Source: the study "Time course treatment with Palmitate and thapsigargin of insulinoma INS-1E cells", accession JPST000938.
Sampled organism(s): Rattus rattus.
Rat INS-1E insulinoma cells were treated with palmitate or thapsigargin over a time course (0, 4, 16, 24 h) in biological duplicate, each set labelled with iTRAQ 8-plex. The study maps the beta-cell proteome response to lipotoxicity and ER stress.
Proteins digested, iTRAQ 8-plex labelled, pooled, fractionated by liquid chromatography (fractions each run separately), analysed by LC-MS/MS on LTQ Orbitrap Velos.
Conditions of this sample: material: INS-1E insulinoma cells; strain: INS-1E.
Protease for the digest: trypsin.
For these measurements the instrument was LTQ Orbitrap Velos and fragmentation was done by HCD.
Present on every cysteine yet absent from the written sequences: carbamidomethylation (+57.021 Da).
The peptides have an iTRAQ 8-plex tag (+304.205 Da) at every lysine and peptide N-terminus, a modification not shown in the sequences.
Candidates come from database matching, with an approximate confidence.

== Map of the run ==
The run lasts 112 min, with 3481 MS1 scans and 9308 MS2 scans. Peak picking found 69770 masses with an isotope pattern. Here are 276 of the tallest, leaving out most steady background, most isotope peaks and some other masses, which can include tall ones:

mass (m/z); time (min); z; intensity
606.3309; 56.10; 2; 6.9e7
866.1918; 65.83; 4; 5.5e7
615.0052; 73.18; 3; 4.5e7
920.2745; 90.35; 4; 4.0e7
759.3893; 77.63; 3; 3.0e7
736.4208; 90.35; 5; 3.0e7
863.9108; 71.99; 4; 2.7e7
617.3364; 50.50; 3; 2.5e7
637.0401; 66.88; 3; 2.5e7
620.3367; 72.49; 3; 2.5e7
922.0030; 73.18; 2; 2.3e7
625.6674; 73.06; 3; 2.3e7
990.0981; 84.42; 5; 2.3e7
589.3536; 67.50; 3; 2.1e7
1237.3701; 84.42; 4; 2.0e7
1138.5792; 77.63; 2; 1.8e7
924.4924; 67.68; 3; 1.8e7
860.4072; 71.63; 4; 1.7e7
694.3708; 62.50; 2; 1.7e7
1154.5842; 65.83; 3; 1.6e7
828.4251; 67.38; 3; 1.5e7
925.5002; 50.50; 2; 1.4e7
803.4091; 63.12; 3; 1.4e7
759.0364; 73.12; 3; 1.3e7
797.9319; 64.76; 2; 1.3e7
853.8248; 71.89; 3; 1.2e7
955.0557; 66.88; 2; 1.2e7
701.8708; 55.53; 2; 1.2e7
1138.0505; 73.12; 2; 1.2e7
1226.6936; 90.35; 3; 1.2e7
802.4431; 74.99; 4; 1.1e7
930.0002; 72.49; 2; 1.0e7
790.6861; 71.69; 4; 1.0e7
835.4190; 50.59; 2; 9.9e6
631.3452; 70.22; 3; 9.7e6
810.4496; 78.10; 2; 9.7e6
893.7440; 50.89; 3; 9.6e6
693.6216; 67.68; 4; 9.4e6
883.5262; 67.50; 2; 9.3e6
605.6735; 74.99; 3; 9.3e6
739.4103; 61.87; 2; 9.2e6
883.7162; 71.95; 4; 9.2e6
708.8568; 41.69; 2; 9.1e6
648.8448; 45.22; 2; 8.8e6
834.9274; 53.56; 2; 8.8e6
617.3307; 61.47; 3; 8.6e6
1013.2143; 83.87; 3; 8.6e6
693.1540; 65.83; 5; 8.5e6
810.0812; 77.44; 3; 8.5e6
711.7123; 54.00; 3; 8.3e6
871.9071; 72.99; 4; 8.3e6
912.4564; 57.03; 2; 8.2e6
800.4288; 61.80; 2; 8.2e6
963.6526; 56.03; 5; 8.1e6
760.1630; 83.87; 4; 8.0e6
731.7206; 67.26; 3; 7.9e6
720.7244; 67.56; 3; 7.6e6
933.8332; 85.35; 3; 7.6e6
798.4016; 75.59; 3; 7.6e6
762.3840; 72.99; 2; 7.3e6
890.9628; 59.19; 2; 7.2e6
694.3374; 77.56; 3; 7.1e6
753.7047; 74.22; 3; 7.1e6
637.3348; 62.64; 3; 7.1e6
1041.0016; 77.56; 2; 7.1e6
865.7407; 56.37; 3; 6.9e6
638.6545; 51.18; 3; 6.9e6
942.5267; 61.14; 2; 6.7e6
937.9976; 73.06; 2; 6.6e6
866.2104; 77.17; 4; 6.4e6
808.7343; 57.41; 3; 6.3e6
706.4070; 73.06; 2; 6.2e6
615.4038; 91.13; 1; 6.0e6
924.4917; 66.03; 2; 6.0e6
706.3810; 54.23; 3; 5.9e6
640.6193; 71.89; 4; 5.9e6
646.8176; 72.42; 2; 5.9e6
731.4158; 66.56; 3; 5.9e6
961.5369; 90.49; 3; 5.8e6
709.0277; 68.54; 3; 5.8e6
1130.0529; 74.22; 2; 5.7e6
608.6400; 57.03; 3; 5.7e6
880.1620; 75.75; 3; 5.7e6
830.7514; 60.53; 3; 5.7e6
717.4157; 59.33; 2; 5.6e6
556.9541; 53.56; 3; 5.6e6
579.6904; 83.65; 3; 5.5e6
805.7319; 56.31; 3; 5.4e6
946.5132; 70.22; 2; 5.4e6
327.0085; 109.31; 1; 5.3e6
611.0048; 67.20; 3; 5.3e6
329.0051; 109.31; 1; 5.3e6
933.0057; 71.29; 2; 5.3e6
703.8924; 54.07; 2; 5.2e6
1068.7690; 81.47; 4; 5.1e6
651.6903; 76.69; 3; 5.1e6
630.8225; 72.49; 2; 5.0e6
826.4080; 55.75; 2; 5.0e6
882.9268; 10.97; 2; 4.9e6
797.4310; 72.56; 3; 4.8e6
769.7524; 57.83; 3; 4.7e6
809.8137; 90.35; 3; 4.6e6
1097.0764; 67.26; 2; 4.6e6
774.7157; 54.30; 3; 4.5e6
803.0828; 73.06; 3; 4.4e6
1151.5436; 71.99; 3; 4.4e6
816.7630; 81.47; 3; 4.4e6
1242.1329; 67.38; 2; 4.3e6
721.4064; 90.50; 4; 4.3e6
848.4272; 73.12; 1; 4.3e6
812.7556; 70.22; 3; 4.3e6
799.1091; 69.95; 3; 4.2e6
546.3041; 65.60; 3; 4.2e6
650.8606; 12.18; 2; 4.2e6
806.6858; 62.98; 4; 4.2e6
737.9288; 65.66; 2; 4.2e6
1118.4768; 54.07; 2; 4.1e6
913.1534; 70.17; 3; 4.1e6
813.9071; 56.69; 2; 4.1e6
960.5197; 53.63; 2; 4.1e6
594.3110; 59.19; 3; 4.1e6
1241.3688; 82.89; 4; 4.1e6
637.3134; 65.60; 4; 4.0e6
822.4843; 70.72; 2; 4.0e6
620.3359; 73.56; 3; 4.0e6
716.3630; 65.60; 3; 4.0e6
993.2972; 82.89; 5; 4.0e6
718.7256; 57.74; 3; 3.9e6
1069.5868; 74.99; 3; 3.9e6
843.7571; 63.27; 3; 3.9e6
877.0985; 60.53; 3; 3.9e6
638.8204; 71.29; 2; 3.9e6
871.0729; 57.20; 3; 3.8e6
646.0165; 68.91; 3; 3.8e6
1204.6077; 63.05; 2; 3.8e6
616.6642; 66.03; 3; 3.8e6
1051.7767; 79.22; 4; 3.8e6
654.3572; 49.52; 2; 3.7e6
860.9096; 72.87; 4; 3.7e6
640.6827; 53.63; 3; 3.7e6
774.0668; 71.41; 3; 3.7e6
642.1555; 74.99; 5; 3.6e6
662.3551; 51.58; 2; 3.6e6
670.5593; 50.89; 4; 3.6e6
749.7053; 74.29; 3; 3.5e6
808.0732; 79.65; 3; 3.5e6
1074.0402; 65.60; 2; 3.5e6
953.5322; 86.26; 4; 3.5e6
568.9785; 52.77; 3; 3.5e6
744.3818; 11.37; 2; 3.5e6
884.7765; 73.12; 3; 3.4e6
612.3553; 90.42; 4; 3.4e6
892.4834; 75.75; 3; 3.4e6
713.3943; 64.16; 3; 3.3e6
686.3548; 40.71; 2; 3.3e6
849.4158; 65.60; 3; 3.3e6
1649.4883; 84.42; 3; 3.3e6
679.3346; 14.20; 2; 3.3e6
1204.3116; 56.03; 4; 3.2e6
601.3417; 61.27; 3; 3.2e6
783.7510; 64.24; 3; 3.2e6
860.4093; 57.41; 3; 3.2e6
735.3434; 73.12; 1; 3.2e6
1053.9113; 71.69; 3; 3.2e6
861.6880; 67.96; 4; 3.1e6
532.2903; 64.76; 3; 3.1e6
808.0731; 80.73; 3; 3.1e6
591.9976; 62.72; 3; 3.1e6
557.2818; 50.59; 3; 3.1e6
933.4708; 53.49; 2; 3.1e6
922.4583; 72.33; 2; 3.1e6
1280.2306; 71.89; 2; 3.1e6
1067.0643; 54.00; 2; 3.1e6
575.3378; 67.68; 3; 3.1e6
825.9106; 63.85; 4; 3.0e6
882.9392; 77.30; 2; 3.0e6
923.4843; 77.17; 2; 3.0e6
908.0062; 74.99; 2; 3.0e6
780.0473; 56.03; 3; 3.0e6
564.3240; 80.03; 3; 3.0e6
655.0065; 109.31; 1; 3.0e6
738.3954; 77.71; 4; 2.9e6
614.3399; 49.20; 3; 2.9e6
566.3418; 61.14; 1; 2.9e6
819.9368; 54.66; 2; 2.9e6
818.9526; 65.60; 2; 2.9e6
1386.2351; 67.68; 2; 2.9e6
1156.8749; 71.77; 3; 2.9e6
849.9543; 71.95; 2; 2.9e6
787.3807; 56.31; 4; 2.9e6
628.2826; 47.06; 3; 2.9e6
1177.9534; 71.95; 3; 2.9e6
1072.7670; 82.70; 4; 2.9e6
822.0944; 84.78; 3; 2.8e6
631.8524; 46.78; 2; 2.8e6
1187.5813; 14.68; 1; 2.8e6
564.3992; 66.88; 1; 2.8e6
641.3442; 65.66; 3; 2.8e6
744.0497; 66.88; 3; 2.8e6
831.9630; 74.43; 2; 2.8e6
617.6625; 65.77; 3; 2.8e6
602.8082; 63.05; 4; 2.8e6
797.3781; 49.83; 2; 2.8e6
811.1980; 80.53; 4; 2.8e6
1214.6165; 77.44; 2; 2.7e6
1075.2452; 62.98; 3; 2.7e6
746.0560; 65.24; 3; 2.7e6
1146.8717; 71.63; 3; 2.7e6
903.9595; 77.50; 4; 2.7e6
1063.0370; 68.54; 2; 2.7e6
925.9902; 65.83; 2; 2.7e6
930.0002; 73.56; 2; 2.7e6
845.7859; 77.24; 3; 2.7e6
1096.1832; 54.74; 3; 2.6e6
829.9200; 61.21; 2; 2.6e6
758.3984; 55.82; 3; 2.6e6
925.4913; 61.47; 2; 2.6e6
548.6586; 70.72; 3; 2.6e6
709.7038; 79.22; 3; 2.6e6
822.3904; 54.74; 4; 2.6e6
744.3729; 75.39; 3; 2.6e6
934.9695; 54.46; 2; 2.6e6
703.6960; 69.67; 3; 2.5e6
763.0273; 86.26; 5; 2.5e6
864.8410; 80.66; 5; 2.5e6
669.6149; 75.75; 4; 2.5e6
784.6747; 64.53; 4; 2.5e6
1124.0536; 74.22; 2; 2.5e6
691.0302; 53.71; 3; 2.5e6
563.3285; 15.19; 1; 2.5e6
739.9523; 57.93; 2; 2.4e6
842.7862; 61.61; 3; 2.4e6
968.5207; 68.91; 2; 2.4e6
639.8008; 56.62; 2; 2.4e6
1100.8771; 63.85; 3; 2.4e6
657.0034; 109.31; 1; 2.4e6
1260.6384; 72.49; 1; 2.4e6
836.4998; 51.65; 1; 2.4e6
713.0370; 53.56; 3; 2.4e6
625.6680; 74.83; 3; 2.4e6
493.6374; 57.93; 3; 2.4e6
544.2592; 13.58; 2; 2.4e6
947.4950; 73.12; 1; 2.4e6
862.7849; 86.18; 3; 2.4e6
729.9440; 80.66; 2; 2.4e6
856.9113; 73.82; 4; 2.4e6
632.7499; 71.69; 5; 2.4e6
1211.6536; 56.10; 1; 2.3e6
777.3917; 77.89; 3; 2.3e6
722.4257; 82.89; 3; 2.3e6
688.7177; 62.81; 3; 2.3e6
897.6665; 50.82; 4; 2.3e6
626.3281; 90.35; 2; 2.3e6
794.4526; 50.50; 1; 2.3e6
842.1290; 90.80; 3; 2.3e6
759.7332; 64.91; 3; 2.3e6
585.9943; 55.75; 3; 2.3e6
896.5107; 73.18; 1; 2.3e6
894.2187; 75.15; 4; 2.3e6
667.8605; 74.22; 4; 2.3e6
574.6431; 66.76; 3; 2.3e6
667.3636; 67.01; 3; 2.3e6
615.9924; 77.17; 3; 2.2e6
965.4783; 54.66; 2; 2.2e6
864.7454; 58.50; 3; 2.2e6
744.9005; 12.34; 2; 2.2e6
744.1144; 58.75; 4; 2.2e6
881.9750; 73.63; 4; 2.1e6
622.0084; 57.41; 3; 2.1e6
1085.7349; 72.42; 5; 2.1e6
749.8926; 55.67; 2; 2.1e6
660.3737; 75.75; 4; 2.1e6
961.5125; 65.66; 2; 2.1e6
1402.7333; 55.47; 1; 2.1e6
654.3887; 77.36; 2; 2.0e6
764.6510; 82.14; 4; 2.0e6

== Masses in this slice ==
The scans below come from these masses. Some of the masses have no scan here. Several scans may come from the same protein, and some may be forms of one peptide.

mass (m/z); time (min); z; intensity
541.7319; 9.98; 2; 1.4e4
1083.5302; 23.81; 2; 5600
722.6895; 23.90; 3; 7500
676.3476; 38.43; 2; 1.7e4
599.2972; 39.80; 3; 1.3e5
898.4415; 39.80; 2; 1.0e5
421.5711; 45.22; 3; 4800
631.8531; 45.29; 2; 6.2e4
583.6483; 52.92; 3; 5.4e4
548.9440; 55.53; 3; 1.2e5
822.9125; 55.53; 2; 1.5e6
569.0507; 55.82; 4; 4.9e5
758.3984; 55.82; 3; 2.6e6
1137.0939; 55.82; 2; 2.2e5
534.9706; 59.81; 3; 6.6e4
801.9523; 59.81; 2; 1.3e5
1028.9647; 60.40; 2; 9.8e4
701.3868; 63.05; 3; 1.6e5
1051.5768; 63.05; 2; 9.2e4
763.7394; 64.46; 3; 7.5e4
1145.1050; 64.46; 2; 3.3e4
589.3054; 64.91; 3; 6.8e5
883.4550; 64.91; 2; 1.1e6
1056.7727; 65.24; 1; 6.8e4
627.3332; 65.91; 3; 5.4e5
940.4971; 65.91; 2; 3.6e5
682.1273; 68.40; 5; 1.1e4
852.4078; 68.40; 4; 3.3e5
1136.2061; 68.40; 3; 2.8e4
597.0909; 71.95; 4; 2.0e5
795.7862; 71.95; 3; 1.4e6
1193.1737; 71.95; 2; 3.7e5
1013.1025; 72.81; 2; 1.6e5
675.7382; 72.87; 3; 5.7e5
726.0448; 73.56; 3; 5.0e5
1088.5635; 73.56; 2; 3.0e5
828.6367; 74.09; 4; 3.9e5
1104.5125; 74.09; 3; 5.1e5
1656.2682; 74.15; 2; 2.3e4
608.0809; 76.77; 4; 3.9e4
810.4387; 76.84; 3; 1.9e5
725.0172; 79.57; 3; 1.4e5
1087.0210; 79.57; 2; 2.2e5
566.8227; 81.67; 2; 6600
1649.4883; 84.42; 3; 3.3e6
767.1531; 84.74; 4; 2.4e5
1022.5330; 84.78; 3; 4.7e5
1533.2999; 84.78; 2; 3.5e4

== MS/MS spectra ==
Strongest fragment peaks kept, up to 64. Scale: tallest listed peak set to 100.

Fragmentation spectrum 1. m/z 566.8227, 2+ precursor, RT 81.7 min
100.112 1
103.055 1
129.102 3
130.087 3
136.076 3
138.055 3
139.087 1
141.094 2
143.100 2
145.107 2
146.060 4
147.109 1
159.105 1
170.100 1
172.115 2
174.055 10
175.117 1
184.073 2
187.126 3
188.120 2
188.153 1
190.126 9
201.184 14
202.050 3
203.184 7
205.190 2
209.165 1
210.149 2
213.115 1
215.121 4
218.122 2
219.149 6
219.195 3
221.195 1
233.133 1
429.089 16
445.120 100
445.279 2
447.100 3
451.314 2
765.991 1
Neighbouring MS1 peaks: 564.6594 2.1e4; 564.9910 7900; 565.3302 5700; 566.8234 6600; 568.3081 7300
Interpreted peaks: none made
ID: no peptide assigned

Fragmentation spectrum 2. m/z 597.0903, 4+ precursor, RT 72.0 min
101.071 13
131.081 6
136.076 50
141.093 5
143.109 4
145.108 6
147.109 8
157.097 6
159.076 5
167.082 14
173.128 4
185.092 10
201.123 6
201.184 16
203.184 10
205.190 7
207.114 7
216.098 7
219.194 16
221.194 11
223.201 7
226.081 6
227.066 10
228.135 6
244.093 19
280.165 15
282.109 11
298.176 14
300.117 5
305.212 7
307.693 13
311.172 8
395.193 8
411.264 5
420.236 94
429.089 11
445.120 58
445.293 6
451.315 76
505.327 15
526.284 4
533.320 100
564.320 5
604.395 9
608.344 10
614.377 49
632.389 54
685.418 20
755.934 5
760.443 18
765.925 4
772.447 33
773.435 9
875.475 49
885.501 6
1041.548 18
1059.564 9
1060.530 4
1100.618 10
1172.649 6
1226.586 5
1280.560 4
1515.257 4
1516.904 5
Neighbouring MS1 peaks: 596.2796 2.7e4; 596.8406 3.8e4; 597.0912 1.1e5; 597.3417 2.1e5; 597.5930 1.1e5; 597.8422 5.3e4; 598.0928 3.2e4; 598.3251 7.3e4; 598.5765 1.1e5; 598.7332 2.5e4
Interpreted peaks:
533.320  b2
420.236  b1
451.315  y1
632.389  b3
136.076  immonium Y
875.475  b5
614.377  y2
772.447  y4
685.418  y3
244.093  int QD
760.443  b4
1041.548  b7-18
505.327  a2
280.165  int PSL-18
167.082  int PS-18
298.176  int PSL
307.693  y2^2
101.071  immonium Q
282.109  int DPS-18
185.092  int PS
1100.618  y8
604.395  a3
1059.564  b7
216.098  int GGT
305.212  tag ion
131.081  int GT-28
157.097  int PS-28
201.123  int SL
1172.649  b8
228.135  int VQ
300.117  int DPS
159.076  int GT
411.264  int PSLL
755.934  y12^2
173.128  int SL-28
ID: DLVQDPSLLGGTISAYK, 99%

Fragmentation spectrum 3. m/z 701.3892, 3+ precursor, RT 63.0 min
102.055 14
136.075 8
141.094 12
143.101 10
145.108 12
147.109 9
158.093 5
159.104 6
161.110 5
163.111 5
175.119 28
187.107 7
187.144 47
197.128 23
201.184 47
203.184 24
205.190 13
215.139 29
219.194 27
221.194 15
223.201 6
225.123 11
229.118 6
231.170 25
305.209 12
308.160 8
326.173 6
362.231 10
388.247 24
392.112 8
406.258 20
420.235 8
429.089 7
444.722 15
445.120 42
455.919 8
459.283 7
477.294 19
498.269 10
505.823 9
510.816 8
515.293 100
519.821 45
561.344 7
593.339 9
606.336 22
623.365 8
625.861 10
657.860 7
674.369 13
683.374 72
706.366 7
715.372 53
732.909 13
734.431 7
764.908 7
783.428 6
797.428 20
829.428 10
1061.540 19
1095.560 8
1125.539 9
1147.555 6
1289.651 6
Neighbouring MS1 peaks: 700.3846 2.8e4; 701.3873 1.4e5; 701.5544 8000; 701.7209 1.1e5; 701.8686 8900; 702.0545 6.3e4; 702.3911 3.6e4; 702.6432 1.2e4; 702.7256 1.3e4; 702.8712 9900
Interpreted peaks:
715.372  b7^2
519.821  b4^2
231.170  y2
606.336  b3
406.258  b1
477.294  b2
102.055  immonium E
305.209  tag ion
829.428  b9^2
593.339  b5^2
392.112  int M[Oxidation]ED
510.816  b4-18^2
459.283  b2-18
706.366  b7-18^2
764.908  b8^2
657.860  b6^2
ID: TAEKM[Oxidation]EDVEITLV, 99%

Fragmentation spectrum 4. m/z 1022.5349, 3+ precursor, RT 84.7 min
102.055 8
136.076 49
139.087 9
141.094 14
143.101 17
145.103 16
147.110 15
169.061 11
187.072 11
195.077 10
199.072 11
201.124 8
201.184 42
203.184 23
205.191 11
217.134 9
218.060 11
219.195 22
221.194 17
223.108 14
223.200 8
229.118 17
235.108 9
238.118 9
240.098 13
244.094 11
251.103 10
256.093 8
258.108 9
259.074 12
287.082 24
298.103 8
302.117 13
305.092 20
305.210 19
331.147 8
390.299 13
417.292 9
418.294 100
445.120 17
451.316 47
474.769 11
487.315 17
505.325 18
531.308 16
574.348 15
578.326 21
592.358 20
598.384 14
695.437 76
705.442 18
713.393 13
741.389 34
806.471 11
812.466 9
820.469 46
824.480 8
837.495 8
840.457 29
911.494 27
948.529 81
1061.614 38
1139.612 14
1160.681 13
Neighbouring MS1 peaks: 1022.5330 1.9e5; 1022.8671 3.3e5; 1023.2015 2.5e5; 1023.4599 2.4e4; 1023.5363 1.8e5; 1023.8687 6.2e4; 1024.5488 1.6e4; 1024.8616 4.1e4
Interpreted peaks:
418.294  b1
948.529  b6
695.437  y3
136.076  immonium Y
451.316  y1
820.469  b5
1061.614  b7
287.082  int CGS-18
592.358  b3
305.092  int CGS
305.210  tag ion
705.442  b4
505.325  b2
487.315  b2-18
229.118  int LD
574.348  b3-18
598.384  y2
223.108  int SY-28
390.299  a1
1160.681  b8
187.072  int EG
169.061  int EG-18
806.471  y4-18
218.060  int CG
244.094  int DQ
251.103  int SY
102.055  immonium E
201.124  int SL
824.480  y4
ID: ISSLDQLVEGESYVCGSIEPFK, 99%

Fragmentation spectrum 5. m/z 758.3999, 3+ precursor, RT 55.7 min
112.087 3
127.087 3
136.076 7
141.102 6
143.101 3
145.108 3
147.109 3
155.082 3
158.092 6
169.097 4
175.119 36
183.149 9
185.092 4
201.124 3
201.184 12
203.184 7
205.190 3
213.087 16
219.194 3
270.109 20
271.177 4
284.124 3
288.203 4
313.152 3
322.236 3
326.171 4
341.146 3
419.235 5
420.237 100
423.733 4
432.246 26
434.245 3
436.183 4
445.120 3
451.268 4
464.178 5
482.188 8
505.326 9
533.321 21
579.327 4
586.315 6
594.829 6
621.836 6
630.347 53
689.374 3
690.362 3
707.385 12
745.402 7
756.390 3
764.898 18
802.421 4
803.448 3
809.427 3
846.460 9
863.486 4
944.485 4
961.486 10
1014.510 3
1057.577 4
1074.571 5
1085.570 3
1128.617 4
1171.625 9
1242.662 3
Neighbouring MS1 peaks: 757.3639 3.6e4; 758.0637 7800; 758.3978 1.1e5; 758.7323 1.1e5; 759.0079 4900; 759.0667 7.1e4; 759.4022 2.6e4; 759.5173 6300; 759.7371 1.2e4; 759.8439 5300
Interpreted peaks:
420.237  b1
630.347  y10^2
175.119  y1
432.246  y6^2
533.321  b2
270.109  int PDG
764.898  y13^2
213.087  int PD
707.385  y5
961.486  y7-17
1171.625  y9-17
505.326  a2
846.460  y6-17
482.188  int PDGPD
745.402  b4
136.076  immonium Y
158.092  y1-17
586.315  y9-17^2
141.102  int AP-28
621.836  y10-17^2
594.829  y9^2
1074.571  y8-17
802.421  b5
579.327  y4
326.171  int LPD
423.733  y6-17^2
451.268  y3
288.203  y2
169.097  int AP
185.092  int PD-28
863.486  y6
271.177  y2-17
127.087  int GP-28
341.146  int GPDA
690.362  y5-17
112.087  immonium R-17
155.082  int GP
284.124  int PDA
1014.510  b7
756.390  y13-17^2
1242.662  y10-17
434.245  y3-17
ID: DLPDGPDAPIDRQQYLR, 99%

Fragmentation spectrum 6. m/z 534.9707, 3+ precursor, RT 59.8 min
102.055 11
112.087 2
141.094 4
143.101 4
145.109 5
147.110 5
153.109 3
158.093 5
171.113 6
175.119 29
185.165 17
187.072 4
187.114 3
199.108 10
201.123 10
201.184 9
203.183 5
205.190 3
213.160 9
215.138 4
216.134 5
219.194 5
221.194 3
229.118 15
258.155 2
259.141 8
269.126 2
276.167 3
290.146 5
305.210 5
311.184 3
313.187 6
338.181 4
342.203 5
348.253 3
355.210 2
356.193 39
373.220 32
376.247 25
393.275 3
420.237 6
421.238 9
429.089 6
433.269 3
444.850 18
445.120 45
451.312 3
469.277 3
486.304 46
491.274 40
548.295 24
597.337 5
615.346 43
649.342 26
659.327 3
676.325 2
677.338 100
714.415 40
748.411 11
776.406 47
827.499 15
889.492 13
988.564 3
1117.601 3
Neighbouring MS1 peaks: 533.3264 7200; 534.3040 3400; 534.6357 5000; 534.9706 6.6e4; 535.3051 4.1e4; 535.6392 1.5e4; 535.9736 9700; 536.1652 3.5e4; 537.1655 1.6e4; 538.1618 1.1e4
Interpreted peaks:
677.338  b4
776.406  b5
486.304  y4
615.346  y5
491.274  b2
714.415  y6
356.193  y3-17
373.220  y3
175.119  y1
649.342  a4
376.247  b1
548.295  b3
185.165  int VI-28
827.499  y7
229.118  int EV
889.492  b6
748.411  a5
102.055  immonium E
199.108  int PT
201.123  int EV-28
213.160  int VI
259.141  y2-17
171.113  int PT-28
597.337  y5-18
305.210  tag ion
342.203  int EVI
158.093  y1-17
187.072  int GE
187.114  y3^2
988.564  b7
469.277  y4-17
348.253  a1
1117.601  b8
276.167  y2
659.327  b4-18
355.210  y3-18
112.087  immonium R-17
258.155  y2-18
ID: AN[Deamidated]GEVIVEIPTR, 99%

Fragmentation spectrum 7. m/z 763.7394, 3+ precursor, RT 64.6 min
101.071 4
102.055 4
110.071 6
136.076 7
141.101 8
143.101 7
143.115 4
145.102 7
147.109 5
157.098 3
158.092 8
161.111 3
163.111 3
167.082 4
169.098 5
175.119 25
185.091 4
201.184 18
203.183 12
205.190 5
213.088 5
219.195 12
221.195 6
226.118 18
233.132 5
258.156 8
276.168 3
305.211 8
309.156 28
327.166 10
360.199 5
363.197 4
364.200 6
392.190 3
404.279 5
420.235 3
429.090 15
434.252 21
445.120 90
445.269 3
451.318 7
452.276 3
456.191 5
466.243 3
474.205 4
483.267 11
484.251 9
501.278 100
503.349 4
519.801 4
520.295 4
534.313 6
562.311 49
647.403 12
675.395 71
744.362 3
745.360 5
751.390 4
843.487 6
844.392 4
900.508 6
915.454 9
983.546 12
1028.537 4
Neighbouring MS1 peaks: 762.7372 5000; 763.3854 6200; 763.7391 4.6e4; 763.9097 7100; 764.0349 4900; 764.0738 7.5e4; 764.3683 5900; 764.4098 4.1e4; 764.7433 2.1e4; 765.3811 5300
Interpreted peaks:
501.278  y4
675.395  b3
562.311  b2
309.156  int PQT-18
175.119  y1
434.252  b1
226.118  int PQ
983.546  b7-18
647.403  a3
483.267  y4-18
327.166  int PQT
484.251  y4-17
915.454  y8
258.156  y2-18
141.101  int PA-28
158.092  y1-17
305.211  tag ion
843.487  b5
534.313  a2
900.508  b6
169.098  int PA
213.088  int DP
745.360  y6
185.091  int DP-28
101.071  immonium Q
102.055  immonium E
1028.537  y9
474.205  int PAGTM[Oxidation]
276.168  y2
ID: EQIPAGTM[Oxidation]LLAVEDPQTR, 99%

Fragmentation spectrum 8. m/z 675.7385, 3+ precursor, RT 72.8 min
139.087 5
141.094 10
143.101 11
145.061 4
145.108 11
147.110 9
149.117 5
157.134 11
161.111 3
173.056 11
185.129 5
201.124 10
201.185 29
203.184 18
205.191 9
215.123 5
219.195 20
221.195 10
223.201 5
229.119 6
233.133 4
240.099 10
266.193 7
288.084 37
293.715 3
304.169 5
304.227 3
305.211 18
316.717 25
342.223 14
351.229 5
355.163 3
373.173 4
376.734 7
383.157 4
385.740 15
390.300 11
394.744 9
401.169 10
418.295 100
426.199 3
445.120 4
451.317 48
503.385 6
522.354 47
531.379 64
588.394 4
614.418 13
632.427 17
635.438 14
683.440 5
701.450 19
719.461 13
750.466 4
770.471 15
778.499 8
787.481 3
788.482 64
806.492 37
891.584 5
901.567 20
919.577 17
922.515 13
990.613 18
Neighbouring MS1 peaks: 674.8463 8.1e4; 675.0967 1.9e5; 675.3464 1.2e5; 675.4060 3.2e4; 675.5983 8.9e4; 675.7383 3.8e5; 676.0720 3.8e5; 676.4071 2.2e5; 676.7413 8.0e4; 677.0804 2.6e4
Interpreted peaks:
418.295  b1
531.379  b2
788.482  b5-18
451.317  y1
522.354  y2
288.084  int N[Deamidated]GD
806.492  b5
901.567  b6-18
701.450  b4-18
305.211  tag ion
990.613  b7
632.427  b3
919.577  b6
635.438  y3
614.418  b3-18
922.515  y6
719.461  b4
390.300  a1
173.056  int N[Deamidated]G
157.134  int LA-28
401.169  int LN[Deamidated]GD
201.124  int SL
778.499  a5
229.119  int LN[Deamidated]
503.385  a2
891.584  a6
185.129  int LA
145.061  int N[Deamidated]G-28
750.466  y4
ID: ILTSSLALN[Deamidated]GDLAK, 90%

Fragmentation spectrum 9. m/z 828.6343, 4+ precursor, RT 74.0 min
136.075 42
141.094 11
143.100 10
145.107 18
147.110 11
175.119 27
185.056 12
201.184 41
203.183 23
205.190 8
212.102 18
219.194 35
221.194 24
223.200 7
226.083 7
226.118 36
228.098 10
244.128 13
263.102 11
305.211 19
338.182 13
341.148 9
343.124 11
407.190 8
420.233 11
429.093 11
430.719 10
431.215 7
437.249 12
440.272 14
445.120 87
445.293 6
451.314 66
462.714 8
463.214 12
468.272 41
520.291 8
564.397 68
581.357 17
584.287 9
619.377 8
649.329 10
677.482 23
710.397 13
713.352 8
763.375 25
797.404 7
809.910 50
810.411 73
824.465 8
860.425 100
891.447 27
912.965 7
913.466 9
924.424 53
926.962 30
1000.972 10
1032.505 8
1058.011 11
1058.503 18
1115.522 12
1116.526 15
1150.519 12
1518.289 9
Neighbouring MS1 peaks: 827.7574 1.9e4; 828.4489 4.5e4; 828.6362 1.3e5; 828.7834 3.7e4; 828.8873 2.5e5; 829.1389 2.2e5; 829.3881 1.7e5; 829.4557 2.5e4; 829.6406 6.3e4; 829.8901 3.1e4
Interpreted peaks:
860.425  y7-64
810.411  b10^2 iso1
924.424  y7
809.910  b10^2
136.075  immonium Y
468.272  b1
926.962  b12^2
175.119  y1
891.447  b11^2
763.375  y6-64
305.211  tag ion
1058.503  b14^2 iso1
581.357  b2
338.182  y2
710.397  b3
1115.522  b15^2
437.249  y3
1150.519  b16-17^2
1058.011  b14^2
649.329  y5-64
430.719  y7-64^2
584.287  y4
341.148  int PNE
462.714  y7^2
520.291  y4-64
431.215  y7-64^2 iso1
ID: YLENQTFRFDYAFDDSAPNEM[Oxidation]VYR, 99%

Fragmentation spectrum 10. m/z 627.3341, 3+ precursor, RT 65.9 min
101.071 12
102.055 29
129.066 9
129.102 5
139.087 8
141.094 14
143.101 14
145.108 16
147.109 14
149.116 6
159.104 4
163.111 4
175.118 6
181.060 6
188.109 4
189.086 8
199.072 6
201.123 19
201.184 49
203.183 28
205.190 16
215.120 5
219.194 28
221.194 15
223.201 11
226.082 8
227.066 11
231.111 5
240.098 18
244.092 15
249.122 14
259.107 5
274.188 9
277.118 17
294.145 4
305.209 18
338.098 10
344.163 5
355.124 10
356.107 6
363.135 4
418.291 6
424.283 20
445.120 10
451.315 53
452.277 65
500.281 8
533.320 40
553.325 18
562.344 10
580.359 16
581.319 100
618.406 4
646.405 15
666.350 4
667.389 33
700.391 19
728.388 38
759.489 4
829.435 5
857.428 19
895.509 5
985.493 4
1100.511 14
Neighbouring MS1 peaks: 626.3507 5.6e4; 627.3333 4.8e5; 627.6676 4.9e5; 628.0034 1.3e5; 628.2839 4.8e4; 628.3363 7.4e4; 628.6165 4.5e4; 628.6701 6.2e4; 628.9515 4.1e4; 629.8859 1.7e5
Interpreted peaks:
581.319  b2
452.277  b1
451.315  y1
728.388  b3
667.389  y3
102.055  immonium E
424.283  a1
700.391  a3
201.123  int LS
857.428  b4
305.209  tag ion
553.325  a2
277.118  int EF
580.359  y2
244.092  int QD
249.122  int EF-28
1100.511  b6
101.071  immonium Q
562.344  y2-18
259.107  int EF-18
829.435  a4
985.493  b5
ID: FEFEQDLSEK, 99%

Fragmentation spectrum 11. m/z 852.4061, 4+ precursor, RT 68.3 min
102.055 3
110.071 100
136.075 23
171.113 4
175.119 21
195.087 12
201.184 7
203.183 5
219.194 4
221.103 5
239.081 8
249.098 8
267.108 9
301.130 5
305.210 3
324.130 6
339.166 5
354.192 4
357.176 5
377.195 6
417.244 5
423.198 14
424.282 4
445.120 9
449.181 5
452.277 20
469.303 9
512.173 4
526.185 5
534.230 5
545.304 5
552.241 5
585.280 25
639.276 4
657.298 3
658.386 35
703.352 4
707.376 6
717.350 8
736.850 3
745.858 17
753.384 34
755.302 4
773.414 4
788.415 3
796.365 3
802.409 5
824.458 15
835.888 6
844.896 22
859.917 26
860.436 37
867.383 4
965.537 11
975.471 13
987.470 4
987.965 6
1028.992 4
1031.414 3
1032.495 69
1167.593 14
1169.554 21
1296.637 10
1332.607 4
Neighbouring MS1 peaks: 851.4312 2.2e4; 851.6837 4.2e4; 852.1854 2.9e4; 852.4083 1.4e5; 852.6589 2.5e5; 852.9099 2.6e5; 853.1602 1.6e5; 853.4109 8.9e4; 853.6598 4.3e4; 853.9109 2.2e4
Interpreted peaks:
110.071  immonium H
1032.495  y9
658.386  y5
585.280  y10^2
136.075  immonium Y
175.119  y1
1169.554  y10
452.277  b1
423.198  int HGID
975.471  y8
195.087  int HG
267.108  int EH
249.098  int EH-18
324.130  int EHG
417.244  y3
301.130  int YH
357.176  int DLQ
545.304  y4
171.113  int GI
773.414  y6
1332.607  y11
424.282  a1
1028.992  b16-18^2
102.055  immonium E
305.210  tag ion
ID: FWEVISDEHGIDPTGSYHGDSDLQLER, 90%

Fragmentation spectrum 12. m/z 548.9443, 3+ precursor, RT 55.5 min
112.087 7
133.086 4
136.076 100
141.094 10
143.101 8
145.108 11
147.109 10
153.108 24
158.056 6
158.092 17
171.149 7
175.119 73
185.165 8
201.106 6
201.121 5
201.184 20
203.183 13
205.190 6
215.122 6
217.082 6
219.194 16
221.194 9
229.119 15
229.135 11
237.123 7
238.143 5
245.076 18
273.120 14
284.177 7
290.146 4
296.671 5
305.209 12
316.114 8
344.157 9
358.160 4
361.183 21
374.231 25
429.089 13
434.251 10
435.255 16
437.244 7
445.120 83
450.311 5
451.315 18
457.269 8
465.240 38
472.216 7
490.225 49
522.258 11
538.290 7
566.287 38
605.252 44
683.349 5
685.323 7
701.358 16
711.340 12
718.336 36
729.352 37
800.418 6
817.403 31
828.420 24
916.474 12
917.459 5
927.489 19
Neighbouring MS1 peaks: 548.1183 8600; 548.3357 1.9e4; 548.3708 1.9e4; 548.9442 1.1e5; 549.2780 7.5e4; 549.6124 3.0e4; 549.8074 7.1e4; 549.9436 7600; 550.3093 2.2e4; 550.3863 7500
Interpreted peaks:
136.076  immonium Y
175.119  y1
490.225  y4
605.252  y5
465.240  b1
566.287  b2
729.352  b3
718.336  y6
817.403  y7
828.420  b4
361.183  y3
927.489  b5
245.076  int DE
158.092  y1-17
701.358  a3
229.119  int LD
273.120  y2-17
305.209  tag ion
916.474  y8
711.340  b3-18
344.157  y3-17
316.114  int DEA
472.216  y4-18
538.290  a2
112.087  immonium R-17
437.244  a1
800.418  a4
217.082  int DE-28
201.121  int LD-28
290.146  y2
358.160  int LDE
ID: CTYVVLDEADR, 99%

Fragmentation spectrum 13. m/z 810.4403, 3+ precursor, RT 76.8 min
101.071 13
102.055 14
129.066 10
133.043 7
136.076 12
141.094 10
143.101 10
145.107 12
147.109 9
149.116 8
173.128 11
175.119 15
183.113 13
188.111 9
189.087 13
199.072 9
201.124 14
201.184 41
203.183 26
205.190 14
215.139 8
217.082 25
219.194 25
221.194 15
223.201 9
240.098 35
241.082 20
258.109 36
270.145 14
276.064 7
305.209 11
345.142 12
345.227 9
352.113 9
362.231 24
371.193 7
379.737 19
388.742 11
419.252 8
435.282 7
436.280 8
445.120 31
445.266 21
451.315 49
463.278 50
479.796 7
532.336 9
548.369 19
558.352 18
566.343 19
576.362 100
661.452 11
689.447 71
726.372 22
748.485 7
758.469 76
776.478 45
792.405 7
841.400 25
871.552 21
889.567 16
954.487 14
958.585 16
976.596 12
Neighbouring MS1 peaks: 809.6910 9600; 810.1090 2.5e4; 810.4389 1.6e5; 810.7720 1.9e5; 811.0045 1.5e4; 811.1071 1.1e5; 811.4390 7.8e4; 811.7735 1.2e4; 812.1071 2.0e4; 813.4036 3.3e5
Interpreted peaks:
576.362  b3
758.469  b5-18
689.447  b4
463.278  b2
451.315  y1
776.478  b5
258.109  int EQ
240.098  int EQ-18
217.082  int SE
841.400  y4
362.231  b1
726.372  y3
871.552  b6-18
445.266  b2-18
566.343  y2
548.369  a3
558.352  b3-18
958.585  b7-18
889.567  b6
102.055  immonium E
201.124  int LS
954.487  y5
101.071  immonium Q
189.087  int SE-28
183.113  int LS-18
976.596  b7
345.142  int SEQ
661.452  a4
305.209  tag ion
173.128  int LS-28
199.072  int SE-18
215.139  int TL
435.282  a2
276.064  int DC
133.043  immonium C(cam)
371.193  int QEL
748.485  a5
ID: GTLLSLSEQELLDCDK, 99%

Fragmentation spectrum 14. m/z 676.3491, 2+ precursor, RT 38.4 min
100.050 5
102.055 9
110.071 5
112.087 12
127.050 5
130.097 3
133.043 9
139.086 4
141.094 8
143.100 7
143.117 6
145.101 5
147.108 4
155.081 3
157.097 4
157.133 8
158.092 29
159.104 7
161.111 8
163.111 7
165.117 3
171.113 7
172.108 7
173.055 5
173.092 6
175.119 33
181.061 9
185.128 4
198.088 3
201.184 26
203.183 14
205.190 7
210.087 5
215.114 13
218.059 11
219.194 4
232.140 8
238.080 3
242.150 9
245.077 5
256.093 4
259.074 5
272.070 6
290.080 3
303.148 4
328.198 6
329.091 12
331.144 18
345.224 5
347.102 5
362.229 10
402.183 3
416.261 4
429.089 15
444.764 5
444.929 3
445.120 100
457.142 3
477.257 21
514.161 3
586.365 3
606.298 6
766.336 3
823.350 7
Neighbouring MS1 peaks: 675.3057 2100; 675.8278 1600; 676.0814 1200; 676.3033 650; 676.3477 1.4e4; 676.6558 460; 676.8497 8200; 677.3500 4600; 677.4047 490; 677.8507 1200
Interpreted peaks:
175.119  y1
158.092  y1-17
477.257  b2
331.144  int CGL
215.114  y2-17
329.091  int ECG-18
112.087  immonium R-17
362.229  b1
133.043  immonium C(cam)
242.150  int GLA
102.055  immonium E
232.140  y2
823.350  b5
606.298  b3
328.198  y3-17
345.224  y3
347.102  int ECG
416.261  y4
766.336  b4
586.365  y6
402.183  int CGLA
ID: GDECGLALGR, 99%

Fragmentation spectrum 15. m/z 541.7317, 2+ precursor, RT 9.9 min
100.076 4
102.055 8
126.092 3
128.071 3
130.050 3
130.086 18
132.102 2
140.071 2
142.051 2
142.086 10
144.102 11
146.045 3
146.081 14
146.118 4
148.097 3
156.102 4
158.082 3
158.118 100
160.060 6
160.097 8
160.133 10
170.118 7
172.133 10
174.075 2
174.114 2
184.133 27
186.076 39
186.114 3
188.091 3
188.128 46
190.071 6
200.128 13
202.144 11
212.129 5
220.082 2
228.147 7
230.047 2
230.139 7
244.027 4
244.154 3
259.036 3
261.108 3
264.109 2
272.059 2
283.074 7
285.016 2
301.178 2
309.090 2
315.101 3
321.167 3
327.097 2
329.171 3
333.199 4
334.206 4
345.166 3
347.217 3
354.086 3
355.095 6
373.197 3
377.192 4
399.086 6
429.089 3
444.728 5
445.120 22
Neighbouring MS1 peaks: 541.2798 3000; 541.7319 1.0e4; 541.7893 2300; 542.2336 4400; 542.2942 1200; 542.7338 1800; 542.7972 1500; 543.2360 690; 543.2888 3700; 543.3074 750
Interpreted peaks: none made
ID: unassigned

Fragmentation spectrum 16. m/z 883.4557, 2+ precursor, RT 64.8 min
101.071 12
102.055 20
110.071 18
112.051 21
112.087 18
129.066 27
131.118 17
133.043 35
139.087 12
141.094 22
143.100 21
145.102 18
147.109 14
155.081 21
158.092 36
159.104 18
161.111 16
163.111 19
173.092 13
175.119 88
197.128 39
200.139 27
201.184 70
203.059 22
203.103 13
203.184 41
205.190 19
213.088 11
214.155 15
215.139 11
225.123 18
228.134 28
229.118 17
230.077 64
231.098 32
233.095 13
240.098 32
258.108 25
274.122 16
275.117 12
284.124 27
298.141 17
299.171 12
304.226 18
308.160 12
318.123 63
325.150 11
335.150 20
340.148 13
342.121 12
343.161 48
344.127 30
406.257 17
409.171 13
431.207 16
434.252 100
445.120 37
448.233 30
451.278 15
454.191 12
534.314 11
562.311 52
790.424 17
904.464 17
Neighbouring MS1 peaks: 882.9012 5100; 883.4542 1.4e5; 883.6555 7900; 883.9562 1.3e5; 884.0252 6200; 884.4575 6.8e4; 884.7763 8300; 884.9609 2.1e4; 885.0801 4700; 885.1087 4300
Interpreted peaks:
434.252  b1
175.119  y1
318.123  y2-17
562.311  b2
343.161  int IDN
158.092  y1-17
133.043  immonium C(cam)
448.233  y3
335.150  y2
102.055  immonium E
112.087  immonium R-17
406.257  a1
904.464  b5
790.424  b4
431.207  y3-17
299.171  int NLA
101.071  immonium Q
534.314  a2
ID: EQIDNLATELCR, 99%

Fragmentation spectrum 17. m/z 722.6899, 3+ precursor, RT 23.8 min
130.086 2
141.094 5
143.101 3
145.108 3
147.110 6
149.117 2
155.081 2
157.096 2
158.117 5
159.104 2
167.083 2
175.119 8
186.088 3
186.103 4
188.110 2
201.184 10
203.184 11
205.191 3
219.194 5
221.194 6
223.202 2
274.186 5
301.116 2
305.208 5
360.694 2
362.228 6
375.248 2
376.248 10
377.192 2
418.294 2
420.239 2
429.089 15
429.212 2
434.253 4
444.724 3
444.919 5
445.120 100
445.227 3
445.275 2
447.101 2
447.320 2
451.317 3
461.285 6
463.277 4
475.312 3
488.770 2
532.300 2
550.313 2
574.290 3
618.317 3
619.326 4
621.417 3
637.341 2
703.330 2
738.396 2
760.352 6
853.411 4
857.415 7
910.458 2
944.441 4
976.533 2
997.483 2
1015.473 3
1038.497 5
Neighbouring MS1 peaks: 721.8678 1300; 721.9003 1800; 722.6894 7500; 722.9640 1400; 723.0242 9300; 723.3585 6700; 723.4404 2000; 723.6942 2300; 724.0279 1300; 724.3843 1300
Interpreted peaks:
376.248  b1
175.119  y1
857.415  y8
760.352  y7
1038.497  b8
305.208  tag ion
274.186  y2
944.441  y9
853.411  b6
463.277  b2
619.326  b4-18
574.290  y5
1015.473  y10
445.275  b2-18
532.300  b3-18
997.483  y10-18
637.341  b4
550.313  b3
429.212  y8^2
703.330  y6
910.458  b7
301.116  int DGQ
738.396  b5
ID: ASSSTDGQLASPGENGEVR, 99%

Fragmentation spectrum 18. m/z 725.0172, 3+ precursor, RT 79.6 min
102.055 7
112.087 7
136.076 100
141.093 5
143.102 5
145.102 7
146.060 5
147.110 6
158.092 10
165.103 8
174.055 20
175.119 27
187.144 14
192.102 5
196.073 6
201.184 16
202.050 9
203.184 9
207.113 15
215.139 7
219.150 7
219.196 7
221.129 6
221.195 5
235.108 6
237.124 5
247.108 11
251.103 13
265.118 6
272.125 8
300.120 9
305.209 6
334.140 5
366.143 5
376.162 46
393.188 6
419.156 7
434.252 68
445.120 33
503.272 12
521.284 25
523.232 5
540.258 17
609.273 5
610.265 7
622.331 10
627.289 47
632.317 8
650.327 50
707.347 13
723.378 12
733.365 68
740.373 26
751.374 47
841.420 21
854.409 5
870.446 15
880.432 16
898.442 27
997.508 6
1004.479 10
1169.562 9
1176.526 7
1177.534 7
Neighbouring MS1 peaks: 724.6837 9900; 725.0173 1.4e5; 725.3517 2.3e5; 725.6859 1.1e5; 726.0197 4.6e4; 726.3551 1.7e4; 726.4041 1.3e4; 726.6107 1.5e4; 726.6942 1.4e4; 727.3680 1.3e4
Interpreted peaks:
136.076  immonium Y
733.365  b4-18
434.252  b1
650.327  b3
627.289  y4
751.374  b4
376.162  y2-17
175.119  y1
898.442  b5
740.373  y5
521.284  b2
841.420  y6
540.258  y3
880.432  b5-18
870.446  a5
207.113  int SF-28
187.144  int TL-28
503.272  b2-18
723.378  a4
247.108  int YT-18
158.092  y1-17
1004.479  y7
622.331  a3
1169.562  b8
272.125  int VGD
632.317  b3-18
112.087  immonium R-17
1177.534  y9 iso1
610.265  y4-17
102.055  immonium E
1176.526  y9
215.139  int TL
393.188  y2
265.118  int YT
235.108  int SF
997.508  b6
305.209  tag ion
523.232  y3-17
237.124  int YT-28
609.273  y4-18
366.143  int FW[Dioxidation]
ID: ESETFVGDYTLSFW[Dioxidation]R, 90%

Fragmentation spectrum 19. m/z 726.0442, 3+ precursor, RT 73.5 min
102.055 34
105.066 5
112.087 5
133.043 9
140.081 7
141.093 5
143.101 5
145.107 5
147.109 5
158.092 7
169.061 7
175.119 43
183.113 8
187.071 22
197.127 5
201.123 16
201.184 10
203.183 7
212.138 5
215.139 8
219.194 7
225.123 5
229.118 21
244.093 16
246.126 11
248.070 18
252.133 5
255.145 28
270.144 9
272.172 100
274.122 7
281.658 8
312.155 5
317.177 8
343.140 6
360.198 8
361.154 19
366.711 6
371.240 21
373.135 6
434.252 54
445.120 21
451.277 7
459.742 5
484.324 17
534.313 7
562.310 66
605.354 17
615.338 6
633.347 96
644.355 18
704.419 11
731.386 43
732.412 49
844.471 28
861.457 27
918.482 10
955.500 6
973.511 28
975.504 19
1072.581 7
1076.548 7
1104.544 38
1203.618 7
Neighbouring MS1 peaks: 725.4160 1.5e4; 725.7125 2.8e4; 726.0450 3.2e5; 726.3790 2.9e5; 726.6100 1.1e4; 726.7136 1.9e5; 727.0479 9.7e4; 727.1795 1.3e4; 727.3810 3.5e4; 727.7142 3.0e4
Interpreted peaks:
272.172  y2
633.347  b3
562.310  b2
434.252  b1
732.412  b4
175.119  y1
731.386  y6
1104.544  b8
102.055  immonium E
255.145  y2-17
973.511  y8
844.471  y7
861.457  b5
187.071  int EG
371.240  y3
229.118  int VE
361.154  int LSC
975.504  b7
644.355  y5
248.070  int SC
605.354  a3
484.324  y4
201.123  int LS
244.093  int EGG
246.126  int CL-28
704.419  a4
918.482  b6
133.043  immonium C(cam)
183.113  int LS-18
274.122  int CL
1076.548  a8
169.061  int EG-18
1072.581  y9
534.313  a2
1203.618  b9
158.092  y1-17
373.135  int EGGE
615.338  b3-18
955.500  y8-18
343.140  int LSC-18
197.127  int VP
112.087  immonium R-17
ID: EQAVEGGEVELSCLVPR, 99%

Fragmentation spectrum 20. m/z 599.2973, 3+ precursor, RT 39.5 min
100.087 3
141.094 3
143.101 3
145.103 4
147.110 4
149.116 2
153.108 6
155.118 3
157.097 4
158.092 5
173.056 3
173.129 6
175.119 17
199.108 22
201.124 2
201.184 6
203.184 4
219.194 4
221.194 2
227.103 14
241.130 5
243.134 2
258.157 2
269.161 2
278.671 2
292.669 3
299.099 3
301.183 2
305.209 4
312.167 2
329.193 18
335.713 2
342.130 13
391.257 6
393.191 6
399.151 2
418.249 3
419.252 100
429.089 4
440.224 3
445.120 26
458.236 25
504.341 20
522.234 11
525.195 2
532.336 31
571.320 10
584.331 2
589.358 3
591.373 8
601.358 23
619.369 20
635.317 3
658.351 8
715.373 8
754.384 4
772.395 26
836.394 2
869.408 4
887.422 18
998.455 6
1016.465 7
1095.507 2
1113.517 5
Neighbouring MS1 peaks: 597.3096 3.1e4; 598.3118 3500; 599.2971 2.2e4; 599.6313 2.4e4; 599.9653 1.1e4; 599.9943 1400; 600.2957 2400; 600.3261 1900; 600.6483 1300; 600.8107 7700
Interpreted peaks:
419.252  b1
532.336  b2
772.395  y8-64
458.236  y4-64
601.358  b3-18
199.108  int PE-28
619.369  b3
504.341  a2
887.422  y9-64
329.193  y3-64
175.119  y1
227.103  int PE
342.130  int PED
522.234  y4
571.320  y5-64
715.373  y7-64
658.351  y6-64
591.373  a3
1016.465  y10-64
393.191  y3
173.129  int LS-28
391.257  a1
1113.517  y11-64
158.092  y1-17
305.209  tag ion
635.317  y5
173.056  int DG
258.157  y2-64
201.124  int LS
836.394  y8
399.151  int PEDG
243.134  int IE
ID: NLSPEDGGSIEAM[Oxidation]R, 99%

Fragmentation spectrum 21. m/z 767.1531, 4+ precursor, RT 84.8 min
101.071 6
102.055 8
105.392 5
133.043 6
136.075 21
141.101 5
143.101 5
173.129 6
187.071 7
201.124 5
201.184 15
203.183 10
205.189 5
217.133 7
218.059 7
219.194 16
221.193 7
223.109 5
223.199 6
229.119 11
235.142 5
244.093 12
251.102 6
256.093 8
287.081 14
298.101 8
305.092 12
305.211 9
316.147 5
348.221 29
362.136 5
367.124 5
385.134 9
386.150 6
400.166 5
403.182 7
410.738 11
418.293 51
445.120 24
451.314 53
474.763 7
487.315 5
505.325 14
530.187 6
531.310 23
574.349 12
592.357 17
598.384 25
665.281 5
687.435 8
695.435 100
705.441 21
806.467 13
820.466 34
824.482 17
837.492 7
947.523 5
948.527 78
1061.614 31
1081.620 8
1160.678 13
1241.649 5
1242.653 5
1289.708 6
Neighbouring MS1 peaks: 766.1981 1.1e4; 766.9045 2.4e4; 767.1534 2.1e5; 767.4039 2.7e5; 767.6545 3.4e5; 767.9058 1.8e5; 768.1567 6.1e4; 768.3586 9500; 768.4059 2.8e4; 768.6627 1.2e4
The same neutral mass as scan 4, at another charge and at about the same time. Shared peaks include scan 4's b5, b6, b7, b8, y1, y2, y3 and y4.
Interpreted peaks:
695.435  y3
948.527  b6
451.314  y1
418.293  b1
820.466  b5
1061.614  b7
348.221  y3^2
598.384  y2
136.075  immonium Y
705.441  b4
592.357  b3
824.482  y4
505.325  b2
287.081  int CGS-18
806.467  y4-18
1160.678  b8
244.093  int DQ
305.092  int CGS
574.349  b3-18
229.119  int LD
305.211  tag ion
687.435  b4-18
1081.620  y7
102.055  immonium E
187.071  int EG
403.182  int SSLD
218.059  int CG
1289.708  b9
173.129  int SL-28
133.043  immonium C(cam)
251.102  int SY
101.071  immonium Q
316.147  int SLD
223.109  int SY-28
487.315  b2-18
1242.653  y8 iso1
201.124  int SL
1241.649  y8
ID: ISSLDQLVEGESYVCGSIEPFK, 99%

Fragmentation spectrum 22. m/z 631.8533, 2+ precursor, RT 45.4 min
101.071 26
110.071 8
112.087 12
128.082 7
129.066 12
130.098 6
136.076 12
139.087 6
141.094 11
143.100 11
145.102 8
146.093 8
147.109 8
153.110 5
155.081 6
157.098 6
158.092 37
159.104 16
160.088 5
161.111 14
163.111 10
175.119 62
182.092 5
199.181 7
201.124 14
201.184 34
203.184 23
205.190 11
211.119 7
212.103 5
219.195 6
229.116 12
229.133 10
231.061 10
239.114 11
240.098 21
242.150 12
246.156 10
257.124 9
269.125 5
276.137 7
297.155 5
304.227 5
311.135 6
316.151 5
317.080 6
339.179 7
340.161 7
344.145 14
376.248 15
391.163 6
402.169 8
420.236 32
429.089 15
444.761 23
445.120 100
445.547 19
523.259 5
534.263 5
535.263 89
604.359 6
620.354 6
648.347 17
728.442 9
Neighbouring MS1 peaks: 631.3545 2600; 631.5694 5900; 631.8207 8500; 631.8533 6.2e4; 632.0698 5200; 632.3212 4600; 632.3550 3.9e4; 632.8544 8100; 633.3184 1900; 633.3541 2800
Interpreted peaks:
535.263  b2
175.119  y1
158.092  y1-17
420.236  b1
101.071  immonium Q
648.347  b3
112.087  immonium R-17
229.133  y2-17
246.156  y2
728.442  y6
620.354  a3
ID: DDLLQQAR, 99%

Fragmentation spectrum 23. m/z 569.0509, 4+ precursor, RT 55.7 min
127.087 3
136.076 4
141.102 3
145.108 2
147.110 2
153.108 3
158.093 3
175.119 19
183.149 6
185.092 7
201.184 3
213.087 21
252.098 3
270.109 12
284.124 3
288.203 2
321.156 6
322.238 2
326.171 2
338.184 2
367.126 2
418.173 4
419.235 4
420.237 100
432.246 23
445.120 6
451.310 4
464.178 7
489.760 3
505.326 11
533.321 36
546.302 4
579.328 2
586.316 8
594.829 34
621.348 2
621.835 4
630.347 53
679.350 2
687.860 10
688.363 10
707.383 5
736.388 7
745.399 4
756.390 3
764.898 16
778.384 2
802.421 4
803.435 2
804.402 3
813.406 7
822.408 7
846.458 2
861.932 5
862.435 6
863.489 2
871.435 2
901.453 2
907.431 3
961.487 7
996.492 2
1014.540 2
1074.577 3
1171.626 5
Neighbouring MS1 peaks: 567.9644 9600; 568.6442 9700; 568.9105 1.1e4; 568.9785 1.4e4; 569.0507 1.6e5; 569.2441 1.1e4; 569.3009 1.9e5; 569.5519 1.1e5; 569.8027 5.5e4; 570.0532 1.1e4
The same neutral mass as scan 5, at another charge and at about the same time. The peaks in common include that scan's y2, y4, y5, y6, y6^2, y9^2, y10^2 and y13^2.
Interpreted peaks:
420.237  b1
630.347  y10^2
533.321  b2
594.829  y9^2
432.246  y6^2
213.087  int PD
175.119  y1
764.898  y13^2
270.109  int PDG
505.326  a2
688.363  y11^2 iso1
687.860  y11^2
586.316  y9-17^2
822.408  y14^2
961.487  y7-17
185.092  int PD-28
813.406  y14-18^2
736.388  y12^2
862.435  y15-18^2 iso1
1171.626  y9-17
707.383  y5
861.932  y15-18^2
621.835  y10-17^2
136.076  immonium Y
802.421  b5
745.399  b4
546.302  y8^2
489.760  y7^2
158.093  y1-17
1074.577  y8-17
284.124  int PDA
756.390  y13-17^2
846.458  y6-17
679.350  y11-17^2
326.171  int LPD
288.203  y2
996.492  b7-18
579.328  y4
803.435  b5 iso1
863.489  y6
ID: DLPDGPDAPIDRQQYLR, 99%

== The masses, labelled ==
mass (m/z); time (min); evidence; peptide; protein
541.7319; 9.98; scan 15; unassigned; -
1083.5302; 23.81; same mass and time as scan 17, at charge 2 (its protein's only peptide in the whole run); ASSSTDGQLASPGENGEVR; Prkce (rests on one peptide)
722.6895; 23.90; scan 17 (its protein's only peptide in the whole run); ASSSTDGQLASPGENGEVR; Prkce (rests on one peptide)
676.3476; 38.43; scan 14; GDECGLALGR; Aldh18a1
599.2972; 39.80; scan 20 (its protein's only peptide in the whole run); NLSPEDGGSIEAM[Oxidation]R; Wdr36 (rests on one peptide)
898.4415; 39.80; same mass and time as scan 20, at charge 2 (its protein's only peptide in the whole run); NLSPEDGGSIEAM[Oxidation]R; Wdr36 (rests on one peptide)
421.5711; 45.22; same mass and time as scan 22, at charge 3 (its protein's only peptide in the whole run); DDLLQQAR; Amfr (rests on one peptide)
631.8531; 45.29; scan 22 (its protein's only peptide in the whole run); DDLLQQAR; Amfr (rests on one peptide)
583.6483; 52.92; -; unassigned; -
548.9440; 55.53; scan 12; CTYVVLDEADR; Ddx23
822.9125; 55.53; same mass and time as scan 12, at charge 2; CTYVVLDEADR; Ddx23
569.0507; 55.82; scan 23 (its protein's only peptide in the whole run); DLPDGPDAPIDRQQYLR; Snap29 (rests on one peptide)
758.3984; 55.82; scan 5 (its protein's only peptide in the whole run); DLPDGPDAPIDRQQYLR; Snap29 (rests on one peptide)
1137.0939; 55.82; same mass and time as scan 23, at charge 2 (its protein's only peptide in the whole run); DLPDGPDAPIDRQQYLR; Snap29 (rests on one peptide)
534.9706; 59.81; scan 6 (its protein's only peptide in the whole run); AN[Deamidated]GEVIVEIPTR; Pcsk1 (rests on one peptide)
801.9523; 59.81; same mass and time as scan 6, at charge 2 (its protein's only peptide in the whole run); AN[Deamidated]GEVIVEIPTR; Pcsk1 (rests on one peptide)
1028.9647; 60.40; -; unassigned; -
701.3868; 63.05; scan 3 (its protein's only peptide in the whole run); TAEKM[Oxidation]EDVEITLV; Fchsd2 (rests on one peptide)
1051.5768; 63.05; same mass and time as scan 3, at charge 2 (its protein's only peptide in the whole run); TAEKM[Oxidation]EDVEITLV; Fchsd2 (rests on one peptide)
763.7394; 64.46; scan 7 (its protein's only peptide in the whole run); EQIPAGTM[Oxidation]LLAVEDPQTR; Fcsk (rests on one peptide)
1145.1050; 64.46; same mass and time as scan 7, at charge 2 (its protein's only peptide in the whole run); EQIPAGTM[Oxidation]LLAVEDPQTR; Fcsk (rests on one peptide)
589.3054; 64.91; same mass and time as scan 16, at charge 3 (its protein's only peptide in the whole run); EQIDNLATELCR; Snapin (rests on one peptide)
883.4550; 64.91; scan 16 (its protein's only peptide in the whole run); EQIDNLATELCR; Snapin (rests on one peptide)
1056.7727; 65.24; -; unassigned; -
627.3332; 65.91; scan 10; FEFEQDLSEK; Immt
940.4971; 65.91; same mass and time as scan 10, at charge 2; FEFEQDLSEK; Immt
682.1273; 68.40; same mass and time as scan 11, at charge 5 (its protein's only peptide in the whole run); FWEVISDEHGIDPTGSYHGDSDLQLER; Tubb2b (or a close relative) (rests on one peptide)
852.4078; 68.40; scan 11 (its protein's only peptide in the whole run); FWEVISDEHGIDPTGSYHGDSDLQLER; Tubb2b (or a close relative) (rests on one peptide)
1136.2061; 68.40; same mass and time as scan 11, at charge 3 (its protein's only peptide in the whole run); FWEVISDEHGIDPTGSYHGDSDLQLER; Tubb2b (or a close relative) (rests on one peptide)
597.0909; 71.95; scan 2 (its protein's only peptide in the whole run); DLVQDPSLLGGTISAYK; Gphn (rests on one peptide)
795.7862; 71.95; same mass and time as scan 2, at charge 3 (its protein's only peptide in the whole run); DLVQDPSLLGGTISAYK; Gphn (rests on one peptide)
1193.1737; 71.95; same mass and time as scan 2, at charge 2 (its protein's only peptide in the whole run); DLVQDPSLLGGTISAYK; Gphn (rests on one peptide)
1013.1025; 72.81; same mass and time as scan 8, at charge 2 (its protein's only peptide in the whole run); ILTSSLALN[Deamidated]GDLAK; Tnks1bp1 (rests on one peptide)
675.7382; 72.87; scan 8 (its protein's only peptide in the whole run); ILTSSLALN[Deamidated]GDLAK; Tnks1bp1 (rests on one peptide)
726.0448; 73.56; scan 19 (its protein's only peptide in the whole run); EQAVEGGEVELSCLVPR; Cadm4 (rests on one peptide)
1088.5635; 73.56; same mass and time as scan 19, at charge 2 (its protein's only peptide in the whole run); EQAVEGGEVELSCLVPR; Cadm4 (rests on one peptide)
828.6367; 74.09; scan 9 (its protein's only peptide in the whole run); YLENQTFRFDYAFDDSAPNEM[Oxidation]VYR; Kif2a (rests on one peptide)
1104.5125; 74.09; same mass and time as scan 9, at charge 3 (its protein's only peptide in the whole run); YLENQTFRFDYAFDDSAPNEM[Oxidation]VYR; Kif2a (rests on one peptide)
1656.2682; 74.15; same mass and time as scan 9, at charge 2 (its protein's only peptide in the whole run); YLENQTFRFDYAFDDSAPNEM[Oxidation]VYR; Kif2a (rests on one peptide)
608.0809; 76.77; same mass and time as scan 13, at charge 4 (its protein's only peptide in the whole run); GTLLSLSEQELLDCDK; Ctsf (rests on one peptide)
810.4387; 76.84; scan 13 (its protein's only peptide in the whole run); GTLLSLSEQELLDCDK; Ctsf (rests on one peptide)
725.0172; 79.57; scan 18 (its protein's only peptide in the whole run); ESETFVGDYTLSFW[Dioxidation]R; Plcg1 (rests on one peptide)
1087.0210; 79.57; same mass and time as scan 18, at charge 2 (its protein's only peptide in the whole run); ESETFVGDYTLSFW[Dioxidation]R; Plcg1 (rests on one peptide)
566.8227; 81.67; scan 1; unassigned; -
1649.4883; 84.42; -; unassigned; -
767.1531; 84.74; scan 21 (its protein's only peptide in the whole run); ISSLDQLVEGESYVCGSIEPFK; Dclk1 (rests on one peptide)
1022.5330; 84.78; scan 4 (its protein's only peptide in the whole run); ISSLDQLVEGESYVCGSIEPFK; Dclk1 (rests on one peptide)
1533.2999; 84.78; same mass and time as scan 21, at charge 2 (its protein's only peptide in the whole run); ISSLDQLVEGESYVCGSIEPFK; Dclk1 (rests on one peptide)